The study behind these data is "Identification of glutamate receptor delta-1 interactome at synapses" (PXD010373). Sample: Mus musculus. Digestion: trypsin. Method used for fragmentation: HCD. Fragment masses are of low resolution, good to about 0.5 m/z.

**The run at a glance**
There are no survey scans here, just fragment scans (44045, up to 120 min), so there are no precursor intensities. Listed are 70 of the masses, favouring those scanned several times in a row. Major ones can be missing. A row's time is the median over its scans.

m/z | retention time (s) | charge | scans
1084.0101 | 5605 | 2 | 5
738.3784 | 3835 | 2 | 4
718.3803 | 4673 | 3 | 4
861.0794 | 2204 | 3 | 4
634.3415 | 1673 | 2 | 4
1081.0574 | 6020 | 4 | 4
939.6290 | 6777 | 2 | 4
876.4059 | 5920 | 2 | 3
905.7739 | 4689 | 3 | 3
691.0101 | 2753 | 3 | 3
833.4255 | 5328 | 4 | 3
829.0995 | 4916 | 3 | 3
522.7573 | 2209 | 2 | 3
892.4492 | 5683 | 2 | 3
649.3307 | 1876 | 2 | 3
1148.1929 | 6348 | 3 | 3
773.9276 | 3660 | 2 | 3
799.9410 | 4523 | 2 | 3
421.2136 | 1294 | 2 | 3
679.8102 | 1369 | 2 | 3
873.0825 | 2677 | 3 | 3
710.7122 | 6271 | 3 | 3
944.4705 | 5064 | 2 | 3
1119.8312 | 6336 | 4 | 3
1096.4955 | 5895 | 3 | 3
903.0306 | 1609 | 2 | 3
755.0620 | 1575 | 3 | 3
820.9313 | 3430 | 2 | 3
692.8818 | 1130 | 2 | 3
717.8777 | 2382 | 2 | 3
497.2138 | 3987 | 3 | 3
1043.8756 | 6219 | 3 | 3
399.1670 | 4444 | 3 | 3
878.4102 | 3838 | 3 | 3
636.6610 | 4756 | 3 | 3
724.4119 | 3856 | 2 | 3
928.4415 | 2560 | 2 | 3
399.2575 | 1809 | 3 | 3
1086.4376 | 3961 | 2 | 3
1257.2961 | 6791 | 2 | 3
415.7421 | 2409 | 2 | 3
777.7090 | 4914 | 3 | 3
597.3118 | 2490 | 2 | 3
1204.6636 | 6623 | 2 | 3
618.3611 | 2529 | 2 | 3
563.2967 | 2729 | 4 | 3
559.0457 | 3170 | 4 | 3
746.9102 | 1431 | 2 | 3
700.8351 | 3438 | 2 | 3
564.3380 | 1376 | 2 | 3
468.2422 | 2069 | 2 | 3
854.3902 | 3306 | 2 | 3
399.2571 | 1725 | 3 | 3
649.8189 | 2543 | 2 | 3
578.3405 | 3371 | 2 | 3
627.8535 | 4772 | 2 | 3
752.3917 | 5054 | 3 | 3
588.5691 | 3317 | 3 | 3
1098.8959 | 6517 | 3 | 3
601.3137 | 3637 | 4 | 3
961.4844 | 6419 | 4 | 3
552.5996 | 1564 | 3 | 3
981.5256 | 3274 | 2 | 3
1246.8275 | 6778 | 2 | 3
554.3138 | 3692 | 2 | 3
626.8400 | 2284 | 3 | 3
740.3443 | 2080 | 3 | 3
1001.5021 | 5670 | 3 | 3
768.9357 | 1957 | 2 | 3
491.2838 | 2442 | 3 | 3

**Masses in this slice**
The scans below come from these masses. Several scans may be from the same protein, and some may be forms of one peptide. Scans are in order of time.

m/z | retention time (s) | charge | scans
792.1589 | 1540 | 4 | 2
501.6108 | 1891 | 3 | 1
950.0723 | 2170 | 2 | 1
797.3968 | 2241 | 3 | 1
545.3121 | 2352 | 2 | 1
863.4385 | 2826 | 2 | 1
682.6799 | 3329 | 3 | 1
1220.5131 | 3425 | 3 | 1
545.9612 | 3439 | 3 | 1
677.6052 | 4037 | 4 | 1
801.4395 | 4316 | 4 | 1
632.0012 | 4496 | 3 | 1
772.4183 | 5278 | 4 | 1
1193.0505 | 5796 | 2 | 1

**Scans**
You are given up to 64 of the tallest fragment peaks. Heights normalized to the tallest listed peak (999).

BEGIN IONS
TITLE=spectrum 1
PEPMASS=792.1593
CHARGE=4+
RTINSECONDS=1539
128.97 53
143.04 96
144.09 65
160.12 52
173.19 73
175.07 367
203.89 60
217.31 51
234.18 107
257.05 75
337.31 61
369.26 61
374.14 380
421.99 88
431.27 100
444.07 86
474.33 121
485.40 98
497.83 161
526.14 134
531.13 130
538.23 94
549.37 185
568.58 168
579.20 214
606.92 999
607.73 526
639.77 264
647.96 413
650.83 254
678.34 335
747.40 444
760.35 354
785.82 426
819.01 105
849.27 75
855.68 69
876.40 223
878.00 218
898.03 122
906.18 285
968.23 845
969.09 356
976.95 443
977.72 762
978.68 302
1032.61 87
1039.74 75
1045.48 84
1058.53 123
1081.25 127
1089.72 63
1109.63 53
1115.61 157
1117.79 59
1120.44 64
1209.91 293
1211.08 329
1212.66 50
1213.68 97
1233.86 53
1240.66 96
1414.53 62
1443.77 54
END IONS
Assigned peaks: 175.07 (y_1 +R) | 369.26 (y_3 +GH) | 747.40 (y_7) | 374.14 (y_7(2+)) | 876.40 (y_8 +E) | 474.33 (y_9(2+) +A) | 1115.61 (y_11 +PA) | 1212.66 (y_12 +P) | 606.92 (y_12(2+)) | 785.82 (y_16(2+)) | 1089.72 (y_22(2+)) | 1240.66 (b_11) | 678.34 (b_12(2+) +D) | 976.95 (b_19(2+)) | 1109.63 (b_22(2+) +PPA) | 1209.91 (b_24(2+) +AE) | 968.23 (b_19-H2O(2+)) | 173.19 (a_2)
Ranking:
- LSPEPVAHRRPDAPAASLSPPAAEPGHSGHR picked at isotope +1 [good, 90%]
Source protein: Smad nuclear-interacting protein 1 (Snip1, Q8BIZ6)

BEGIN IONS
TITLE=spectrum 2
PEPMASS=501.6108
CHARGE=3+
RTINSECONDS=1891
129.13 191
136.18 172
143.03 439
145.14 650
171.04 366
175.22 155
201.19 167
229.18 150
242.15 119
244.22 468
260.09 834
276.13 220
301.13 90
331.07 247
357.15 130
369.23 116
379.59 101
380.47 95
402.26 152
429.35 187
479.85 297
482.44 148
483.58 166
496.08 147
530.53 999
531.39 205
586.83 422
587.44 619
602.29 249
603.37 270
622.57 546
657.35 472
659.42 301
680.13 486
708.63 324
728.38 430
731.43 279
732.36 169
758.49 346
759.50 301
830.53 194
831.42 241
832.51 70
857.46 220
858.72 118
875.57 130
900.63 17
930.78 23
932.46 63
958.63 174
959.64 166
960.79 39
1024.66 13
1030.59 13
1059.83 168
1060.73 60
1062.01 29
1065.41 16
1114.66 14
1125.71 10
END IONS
Assigned peaks: 175.22 (y_1 +R) | 659.42 (y_5) | 758.49 (y_6 +V) | 857.46 (y_7 +V) | 429.35 (y_7(2+)) | 958.63 (y_8 +T) | 479.85 (y_8(2+)) | 530.53 (y_9(2+) +T) | 586.83 (y_10(2+) +L) | 622.57 (y_11(2+) +A) | 680.13 (y_12(2+) +D) | 708.63 (y_13(2+) +G) | 145.14 (b_2 +SG) | 260.09 (b_3 +D) | 331.07 (b_4 +A) | 242.15 (b_3-H2O)
Ranking:
- SGDALTTVVVKQER [firm, 99%]
Source protein: Smad nuclear-interacting protein 1 (Snip1, Q8BIZ6)

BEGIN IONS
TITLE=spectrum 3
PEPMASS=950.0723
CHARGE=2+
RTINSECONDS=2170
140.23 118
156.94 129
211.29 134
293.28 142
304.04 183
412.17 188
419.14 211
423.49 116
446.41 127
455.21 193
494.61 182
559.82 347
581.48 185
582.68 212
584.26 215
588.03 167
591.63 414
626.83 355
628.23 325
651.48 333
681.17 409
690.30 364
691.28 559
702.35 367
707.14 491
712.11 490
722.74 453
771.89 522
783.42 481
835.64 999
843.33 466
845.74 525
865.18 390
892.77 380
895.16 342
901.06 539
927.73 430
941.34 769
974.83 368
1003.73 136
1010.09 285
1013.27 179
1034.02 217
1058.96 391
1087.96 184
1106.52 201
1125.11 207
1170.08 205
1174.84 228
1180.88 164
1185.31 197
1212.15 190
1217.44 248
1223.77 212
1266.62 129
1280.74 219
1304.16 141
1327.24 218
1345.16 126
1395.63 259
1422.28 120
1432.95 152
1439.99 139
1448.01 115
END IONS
Assigned peaks: no assignments
Ranking: none found

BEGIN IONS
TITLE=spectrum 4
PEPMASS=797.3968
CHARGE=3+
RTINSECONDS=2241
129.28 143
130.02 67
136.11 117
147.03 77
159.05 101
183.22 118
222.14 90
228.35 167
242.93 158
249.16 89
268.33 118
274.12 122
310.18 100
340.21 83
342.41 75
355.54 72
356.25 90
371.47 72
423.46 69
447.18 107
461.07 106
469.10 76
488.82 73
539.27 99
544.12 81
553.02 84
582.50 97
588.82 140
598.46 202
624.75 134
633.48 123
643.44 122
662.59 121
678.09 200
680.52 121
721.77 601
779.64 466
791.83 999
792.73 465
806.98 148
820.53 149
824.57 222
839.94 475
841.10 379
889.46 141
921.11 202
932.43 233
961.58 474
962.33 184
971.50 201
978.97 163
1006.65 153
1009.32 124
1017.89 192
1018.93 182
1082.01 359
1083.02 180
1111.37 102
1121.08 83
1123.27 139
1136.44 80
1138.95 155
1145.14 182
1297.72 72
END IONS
Assigned peaks: 147.03 (y_1 +K) | 633.48 (y_5) | 839.94 (y_14(2+)) | 961.58 (y_16(2+) +EN) | 1082.01 (y_18(2+) +QL) | 721.77 (y_18(3+)) | 228.35 (b_2 +LN) | 356.25 (b_3 +Q) | 598.46 (b_5 +LE) | 129.28 (y_1-H2O) | 824.57 (y_7-NH3) | 1009.32 (y_17-H2O(2+)) | 889.46 (b_8-NH3) | 1006.65 (a_9)
Ranking:
- LNQLENPPQRDEDHAPEFIK [firm, 99%]
Source protein: Actin-associated protein FAM107A (Fam107a, Q78TU8)

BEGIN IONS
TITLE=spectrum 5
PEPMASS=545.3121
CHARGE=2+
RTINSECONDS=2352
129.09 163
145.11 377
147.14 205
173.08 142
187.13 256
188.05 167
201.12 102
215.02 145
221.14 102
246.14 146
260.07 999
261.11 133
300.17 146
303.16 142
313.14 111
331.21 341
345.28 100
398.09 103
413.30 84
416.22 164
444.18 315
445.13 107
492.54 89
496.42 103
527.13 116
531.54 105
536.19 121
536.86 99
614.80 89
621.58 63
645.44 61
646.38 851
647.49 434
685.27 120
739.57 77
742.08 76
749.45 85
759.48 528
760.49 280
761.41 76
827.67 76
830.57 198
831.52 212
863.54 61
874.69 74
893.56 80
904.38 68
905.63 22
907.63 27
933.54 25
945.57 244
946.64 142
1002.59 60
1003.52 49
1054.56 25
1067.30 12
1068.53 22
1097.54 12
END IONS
Against scan 2, the neutral mass is about 413.20 Da lighter. Shared peaks include scan 2's b_2, b_3 and b_4. Shifted by that mass: scan 2's y_5 to 246.14 (y_2 here), y_6 to 345.28 (y_3 here).
Assigned peaks: 147.14 (y_1 +K) | 246.14 (y_2 +V) | 345.28 (y_3 +V) | 646.38 (y_6 +TTV) | 759.48 (y_7 +L) | 830.57 (y_8 +A) | 945.57 (y_9 +D) | 1002.59 (y_10 +G) | 145.11 (b_2 +SG) | 260.07 (b_3 +D) | 331.21 (b_4 +A) | 444.18 (b_5 +L) | 129.09 (y_1-H2O) | 313.14 (b_4-H2O) | 303.16 (a_4) | 416.22 (a_5 or y_8(2+)) | 536.19 (precursor-H2O(2+)) | 445.13 (b_5 M+1) | 647.49 (y_6 M+1) | 760.49 (y_7 M+1) | 946.64 (y_9 M+1)
Ranking:
- SGDALTTVVVK [firm, 99%]
Source protein: Smad nuclear-interacting protein 1 (Snip1, Q8BIZ6)

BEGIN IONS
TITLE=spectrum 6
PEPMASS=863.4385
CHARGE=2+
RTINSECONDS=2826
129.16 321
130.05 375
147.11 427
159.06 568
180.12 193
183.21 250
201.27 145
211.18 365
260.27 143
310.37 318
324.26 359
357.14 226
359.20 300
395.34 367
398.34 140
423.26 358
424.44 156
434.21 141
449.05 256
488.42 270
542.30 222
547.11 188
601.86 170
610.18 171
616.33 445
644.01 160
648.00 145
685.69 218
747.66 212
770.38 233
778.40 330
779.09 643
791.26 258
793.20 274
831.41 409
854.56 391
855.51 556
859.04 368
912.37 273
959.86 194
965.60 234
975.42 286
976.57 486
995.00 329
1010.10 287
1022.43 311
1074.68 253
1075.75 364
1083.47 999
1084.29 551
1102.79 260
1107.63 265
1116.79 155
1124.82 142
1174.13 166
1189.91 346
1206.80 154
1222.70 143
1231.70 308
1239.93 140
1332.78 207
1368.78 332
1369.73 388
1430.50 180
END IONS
Assigned peaks: 147.11 (y_1 +K) | 260.27 (y_2 +L) | 423.26 (y_3 +Y) | 1107.63 (y_9) | 1222.70 (y_10 +D) | 1369.73 (y_11 +F) | 685.69 (y_11(2+)) | 778.40 (y_12(2+) +W) | 357.14 (b_3 +VAW) | 601.86 (b_10(2+)) | 129.16 (y_1-H2O) | 854.56 (precursor-H2O(2+)) | 159.06 (imm(W))
Ranking:
- VAWFDQQNGRTYLK [firm, 99%]
Source protein: H1.10 linker histone (H1f10, A0A991ENW0)

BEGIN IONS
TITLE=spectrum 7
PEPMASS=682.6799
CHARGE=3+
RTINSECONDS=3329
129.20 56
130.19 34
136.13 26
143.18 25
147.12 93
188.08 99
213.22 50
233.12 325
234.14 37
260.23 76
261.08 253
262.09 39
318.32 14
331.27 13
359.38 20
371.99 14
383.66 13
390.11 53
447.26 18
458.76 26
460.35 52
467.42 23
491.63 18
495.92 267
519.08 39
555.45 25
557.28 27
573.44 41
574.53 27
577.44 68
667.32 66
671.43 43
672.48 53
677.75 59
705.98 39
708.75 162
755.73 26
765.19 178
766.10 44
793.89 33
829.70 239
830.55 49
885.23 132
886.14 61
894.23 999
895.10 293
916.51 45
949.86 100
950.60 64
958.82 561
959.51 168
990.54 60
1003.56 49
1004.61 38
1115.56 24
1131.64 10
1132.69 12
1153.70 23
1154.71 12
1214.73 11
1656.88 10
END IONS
Assigned peaks: 147.12 (y_1 +K) | 460.35 (y_4 +SPE) | 894.23 (y_8) | 708.75 (y_13(2+)) | 829.70 (y_15(2+) +EI) | 958.82 (y_17(2+) +EE) | 793.89 (b_14(2+)) | 129.20 (y_1-H2O) | 765.19 (y_14(2+) or b_13(2+)) | 895.10 (y_8 M+1)
Ranking:
- EEEEILALPKFTEGSPEK [tentative, 55%]
- GSSTGSEGPAPGFPENLSLLK picked at isotope +1 [speculative, 20%]
- something unlisted [speculative, 25%]
The fragments do not clearly separate these candidates.
Source protein: Armadillo repeat-containing protein 3 (Armc3, A2AU72), if the peptide is right

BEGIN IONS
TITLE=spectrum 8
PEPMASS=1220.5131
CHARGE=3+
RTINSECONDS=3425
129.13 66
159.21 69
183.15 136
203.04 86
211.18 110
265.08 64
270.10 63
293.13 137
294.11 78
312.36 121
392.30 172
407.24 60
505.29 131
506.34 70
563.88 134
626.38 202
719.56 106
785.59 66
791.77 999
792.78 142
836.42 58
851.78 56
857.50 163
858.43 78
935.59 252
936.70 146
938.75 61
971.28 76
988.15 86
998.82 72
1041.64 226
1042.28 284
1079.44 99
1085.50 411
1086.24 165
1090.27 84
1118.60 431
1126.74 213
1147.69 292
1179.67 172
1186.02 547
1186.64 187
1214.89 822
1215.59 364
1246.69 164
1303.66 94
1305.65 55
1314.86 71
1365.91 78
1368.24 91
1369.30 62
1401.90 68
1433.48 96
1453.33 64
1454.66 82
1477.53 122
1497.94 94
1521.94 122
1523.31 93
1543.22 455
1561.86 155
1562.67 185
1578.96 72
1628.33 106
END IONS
Assigned peaks: 407.24 (y_4) | 1085.50 (y_18(2+)) | 1453.33 (y_25(2+)) | 1521.94 (y_26(2+) +H) | 1090.27 (y_28(3+) +LL) | 293.13 (b_2 +EY) | 392.30 (b_3 +V) | 505.29 (b_4 +L) | 1303.66 (b_22(2+)) | 1368.24 (b_23(2+) +E) | 1561.86 (b_26(2+) +EEE) | 1041.64 (b_26(3+)) | 1118.60 (b_28(3+) +MV) | 203.04 (y_2-H2O) | 265.08 (a_2) | 1179.67 (b_20-H2O(2+) or b_30-H2O(3+)) | 1214.89 (precursor-H2O(3+))
Ranking:
- EYVLLHESSDTSELDRKEDEDDEEEEMVSDS [good, 90%]
Source protein: Smad nuclear-interacting protein 1 (Snip1, Q8BIZ6)

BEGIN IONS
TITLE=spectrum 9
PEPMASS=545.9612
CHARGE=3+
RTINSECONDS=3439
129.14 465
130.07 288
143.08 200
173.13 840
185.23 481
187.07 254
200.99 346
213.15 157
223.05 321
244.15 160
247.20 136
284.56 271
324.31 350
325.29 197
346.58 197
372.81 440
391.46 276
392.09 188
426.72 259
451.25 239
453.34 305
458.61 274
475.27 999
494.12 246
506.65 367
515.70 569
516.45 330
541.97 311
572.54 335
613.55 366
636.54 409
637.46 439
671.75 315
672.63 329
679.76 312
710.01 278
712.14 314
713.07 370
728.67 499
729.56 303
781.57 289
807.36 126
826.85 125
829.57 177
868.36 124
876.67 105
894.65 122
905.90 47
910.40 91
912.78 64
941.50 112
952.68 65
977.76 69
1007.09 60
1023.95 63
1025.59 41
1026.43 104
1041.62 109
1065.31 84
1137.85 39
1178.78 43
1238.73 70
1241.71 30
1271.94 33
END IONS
Assigned peaks: 324.31 (y_3 +PAH) | 1025.59 (y_10) | 213.15 (b_2 +LV) | 781.57 (b_7) | 391.46 (b_7(2+)) | 894.65 (b_8 +L) | 1023.95 (b_9 +E) | 876.67 (b_8-H2O) | 185.23 (a_2 or b_3(2+)) | 613.55 (b_11(2+) or y_6)
Ranking:
- LVRELLGLEDSSPAH [good, 90%]
Source protein: PiggyBac transposable element-derived protein 5 (Pgbd5, D3YZI9)

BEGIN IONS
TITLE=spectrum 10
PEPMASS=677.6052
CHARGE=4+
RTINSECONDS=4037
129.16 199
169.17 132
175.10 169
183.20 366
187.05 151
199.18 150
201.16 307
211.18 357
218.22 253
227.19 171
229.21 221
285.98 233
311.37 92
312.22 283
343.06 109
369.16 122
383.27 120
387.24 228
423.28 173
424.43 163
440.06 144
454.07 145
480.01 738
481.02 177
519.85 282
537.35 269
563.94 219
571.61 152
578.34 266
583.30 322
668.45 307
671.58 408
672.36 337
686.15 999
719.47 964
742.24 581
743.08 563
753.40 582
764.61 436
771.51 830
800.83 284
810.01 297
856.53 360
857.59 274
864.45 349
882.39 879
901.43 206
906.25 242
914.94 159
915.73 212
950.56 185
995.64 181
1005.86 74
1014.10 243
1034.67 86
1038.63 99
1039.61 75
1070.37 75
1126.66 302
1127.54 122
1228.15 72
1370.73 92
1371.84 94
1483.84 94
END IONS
Assigned peaks: 175.10 (y_1 +R) | 423.28 (y_3 +TF) | 537.35 (y_4 +N) | 753.40 (y_6 +DT) | 882.39 (y_7 +E) | 995.64 (y_8 +L) | 229.21 (b_2 +EV) | 764.61 (b_14(2+)) | 856.53 (b_16(2+) +AL) | 211.18 (b_2-H2O) | 201.16 (a_2) | 571.61 (b_10(2+) or b_16(3+))
Ranking:
- EVPVKEKPSFELSGALLEDTNTFR picked at isotope +1 [firm, 99%]
Source protein: Smad nuclear-interacting protein 1 (Snip1, Q8BIZ6)

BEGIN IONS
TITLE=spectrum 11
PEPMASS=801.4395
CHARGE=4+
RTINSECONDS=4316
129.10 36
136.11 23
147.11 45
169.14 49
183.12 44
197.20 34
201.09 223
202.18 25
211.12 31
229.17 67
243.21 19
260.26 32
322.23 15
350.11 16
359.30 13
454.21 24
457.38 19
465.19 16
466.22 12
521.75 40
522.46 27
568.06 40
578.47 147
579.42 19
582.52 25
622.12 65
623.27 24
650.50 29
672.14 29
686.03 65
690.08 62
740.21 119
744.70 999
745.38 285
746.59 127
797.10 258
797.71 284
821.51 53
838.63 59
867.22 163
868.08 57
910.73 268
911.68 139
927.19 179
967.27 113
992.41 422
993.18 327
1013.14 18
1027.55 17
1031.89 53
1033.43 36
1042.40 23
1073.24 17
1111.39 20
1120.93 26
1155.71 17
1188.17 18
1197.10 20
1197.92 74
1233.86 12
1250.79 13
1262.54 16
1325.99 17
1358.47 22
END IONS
Assigned peaks: 147.11 (y_1 +K) | 260.26 (y_2 +I) | 1033.43 (y_9) | 568.06 (y_10(2+) +T) | 690.08 (y_12(2+) +ED) | 838.63 (y_15(2+) +ALL) | 867.22 (y_16(2+) +G) | 578.47 (y_16(3+)) | 910.73 (y_17(2+) +S) | 967.27 (y_18(2+) +L) | 1031.89 (y_19(2+) +E) | 1197.10 (y_22(2+) +PSF) | 927.19 (y_25(3+) +KEK) | 992.41 (y_27(3+) +PV) | 229.17 (b_2 +EV) | 454.21 (b_8(2+)) | 129.10 (y_1-H2O) | 211.12 (b_2-H2O) | 201.09 (a_2) | 797.10 (precursor-H2O(4+))
Ranking:
- EVPVKEKPSFELSGALLEDTNTFRGVVIK [firm, 99%]
Source protein: Smad nuclear-interacting protein 1 (Snip1, Q8BIZ6)

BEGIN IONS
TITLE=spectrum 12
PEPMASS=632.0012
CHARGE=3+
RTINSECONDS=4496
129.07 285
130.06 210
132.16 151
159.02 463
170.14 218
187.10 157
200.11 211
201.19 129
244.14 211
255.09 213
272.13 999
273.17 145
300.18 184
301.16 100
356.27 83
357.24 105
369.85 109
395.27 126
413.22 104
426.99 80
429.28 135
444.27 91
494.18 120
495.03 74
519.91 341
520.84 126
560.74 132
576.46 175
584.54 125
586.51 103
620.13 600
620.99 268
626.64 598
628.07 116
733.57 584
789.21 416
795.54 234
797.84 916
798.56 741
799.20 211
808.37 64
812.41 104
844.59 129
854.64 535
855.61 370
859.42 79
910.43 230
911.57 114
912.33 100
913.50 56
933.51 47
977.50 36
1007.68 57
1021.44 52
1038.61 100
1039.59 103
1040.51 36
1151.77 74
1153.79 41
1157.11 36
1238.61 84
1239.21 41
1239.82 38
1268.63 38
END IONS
Assigned peaks: 395.27 (y_3 +YGR) | 494.18 (y_4 +V) | 369.85 (y_6(2+) +PF) | 795.54 (y_7 +G) | 910.43 (y_8 +D) | 1038.61 (y_9 +K) | 519.91 (y_9(2+)) | 1151.77 (y_10 +L) | 576.46 (y_10(2+)) | 1238.61 (y_11 +S) | 620.13 (y_11(2+)) | 733.57 (y_13(2+) +NI) | 797.84 (y_14(2+) +E) | 854.64 (y_15(2+) +L) | 300.18 (b_2 +WL) | 429.28 (b_3 +E) | 1021.44 (y_9-NH3) | 272.13 (a_2) | 159.02 (imm(W)) | 911.57 (y_8 M+1)
Ranking:
- WLENISLKDGPFVYGR [firm, 99%]
Source protein: Dimethyladenosine transferase 1, mitochondrial (Tfb1m, Q8JZM0)

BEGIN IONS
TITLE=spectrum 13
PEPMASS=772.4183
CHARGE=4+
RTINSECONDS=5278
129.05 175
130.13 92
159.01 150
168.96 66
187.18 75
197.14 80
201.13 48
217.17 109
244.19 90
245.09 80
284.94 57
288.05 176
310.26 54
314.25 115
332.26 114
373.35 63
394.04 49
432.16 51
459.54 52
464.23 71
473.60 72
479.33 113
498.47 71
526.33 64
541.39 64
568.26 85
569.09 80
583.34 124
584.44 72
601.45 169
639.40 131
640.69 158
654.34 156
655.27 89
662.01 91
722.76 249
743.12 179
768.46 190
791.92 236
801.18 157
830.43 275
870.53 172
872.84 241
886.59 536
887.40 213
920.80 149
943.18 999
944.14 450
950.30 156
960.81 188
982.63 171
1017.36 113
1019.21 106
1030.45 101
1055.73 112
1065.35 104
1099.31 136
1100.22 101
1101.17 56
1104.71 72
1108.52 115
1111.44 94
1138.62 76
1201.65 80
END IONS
Assigned peaks: 373.35 (y_3 +IIK) | 187.18 (y_3(2+)) | 583.34 (y_5 +PL) | 870.53 (y_8 +VST) | 479.33 (y_9(2+) +S) | 1104.71 (y_10 +F) | 601.45 (y_11(2+) +P) | 872.84 (y_24(3+)) | 830.43 (b_6) | 464.23 (b_7(2+) +P) | 1138.62 (b_9 +PN) | 801.18 (b_13(2+)) | 886.59 (b_15(2+) +GN) | 943.18 (b_16(2+) +L) | 1065.35 (b_18(2+) +PF) | 1108.52 (b_19(2+) +S) | 982.63 (b_17-H2O(2+)) | 129.05 (a_1 or y_1-H2O) | 159.01 (imm(W))
Ranking:
- RQWEDDPPNVHIIGNLPFSVSTPLIIK picked at isotope +1 [firm, 99%]
Source protein: Dimethyladenosine transferase 1, mitochondrial (Tfb1m, Q8JZM0)

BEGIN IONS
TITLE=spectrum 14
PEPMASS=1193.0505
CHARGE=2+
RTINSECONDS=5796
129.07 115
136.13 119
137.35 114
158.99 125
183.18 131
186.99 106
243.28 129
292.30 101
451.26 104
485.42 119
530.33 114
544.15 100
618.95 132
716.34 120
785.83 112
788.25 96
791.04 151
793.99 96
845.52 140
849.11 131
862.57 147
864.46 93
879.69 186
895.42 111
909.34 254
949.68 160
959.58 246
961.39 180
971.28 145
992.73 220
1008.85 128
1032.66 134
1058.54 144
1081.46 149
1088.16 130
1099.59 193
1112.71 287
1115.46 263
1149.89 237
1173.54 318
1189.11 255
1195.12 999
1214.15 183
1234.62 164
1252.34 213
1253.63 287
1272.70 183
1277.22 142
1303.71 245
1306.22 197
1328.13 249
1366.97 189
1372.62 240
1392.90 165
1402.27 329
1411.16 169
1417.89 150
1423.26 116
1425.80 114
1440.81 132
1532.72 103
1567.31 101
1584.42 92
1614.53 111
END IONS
Assigned peaks: no assignments
Ranking: unassigned

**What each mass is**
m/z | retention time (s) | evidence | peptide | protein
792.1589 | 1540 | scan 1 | LSPEPVAHRRPDAPAASLSPPAAEPGHSGHR picked at isotope +1 | Snip1
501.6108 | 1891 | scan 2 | SGDALTTVVVKQER | Snip1
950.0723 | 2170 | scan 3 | unknown | -
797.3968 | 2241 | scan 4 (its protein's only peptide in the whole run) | LNQLENPPQRDEDHAPEFIK | Fam107a (rests on one peptide)
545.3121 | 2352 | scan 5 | SGDALTTVVVK | Snip1
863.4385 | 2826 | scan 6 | VAWFDQQNGRTYLK | H1f10
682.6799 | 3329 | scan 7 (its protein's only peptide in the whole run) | EEEEILALPKFTEGSPEK (uncertain) | Armc3, if the peptide is right (rests on one peptide)
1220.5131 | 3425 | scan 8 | EYVLLHESSDTSELDRKEDEDDEEEEMVSDS | Snip1
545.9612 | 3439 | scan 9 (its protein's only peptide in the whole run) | LVRELLGLEDSSPAH | Pgbd5 (rests on one peptide)
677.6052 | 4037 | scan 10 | EVPVKEKPSFELSGALLEDTNTFR picked at isotope +1 | Snip1
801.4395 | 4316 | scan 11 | EVPVKEKPSFELSGALLEDTNTFRGVVIK | Snip1
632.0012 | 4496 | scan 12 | WLENISLKDGPFVYGR | Tfb1m
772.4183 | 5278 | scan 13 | RQWEDDPPNVHIIGNLPFSVSTPLIIK picked at isotope +1 | Tfb1m
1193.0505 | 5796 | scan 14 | unknown | -

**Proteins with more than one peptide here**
- Scans 1, 2, 5, 8, 10 and 11: 6 peptides of Smad nuclear-interacting protein 1 (Snip1, Q8BIZ6). These scans cover residues 18-62, 204-232 and 353-383 of its 383 residues.
- Scans 12 and 13: 2 peptides of Dimethyladenosine transferase 1, mitochondrial (Tfb1m, Q8JZM0). These scans cover residues 127-169 of its 345 residues.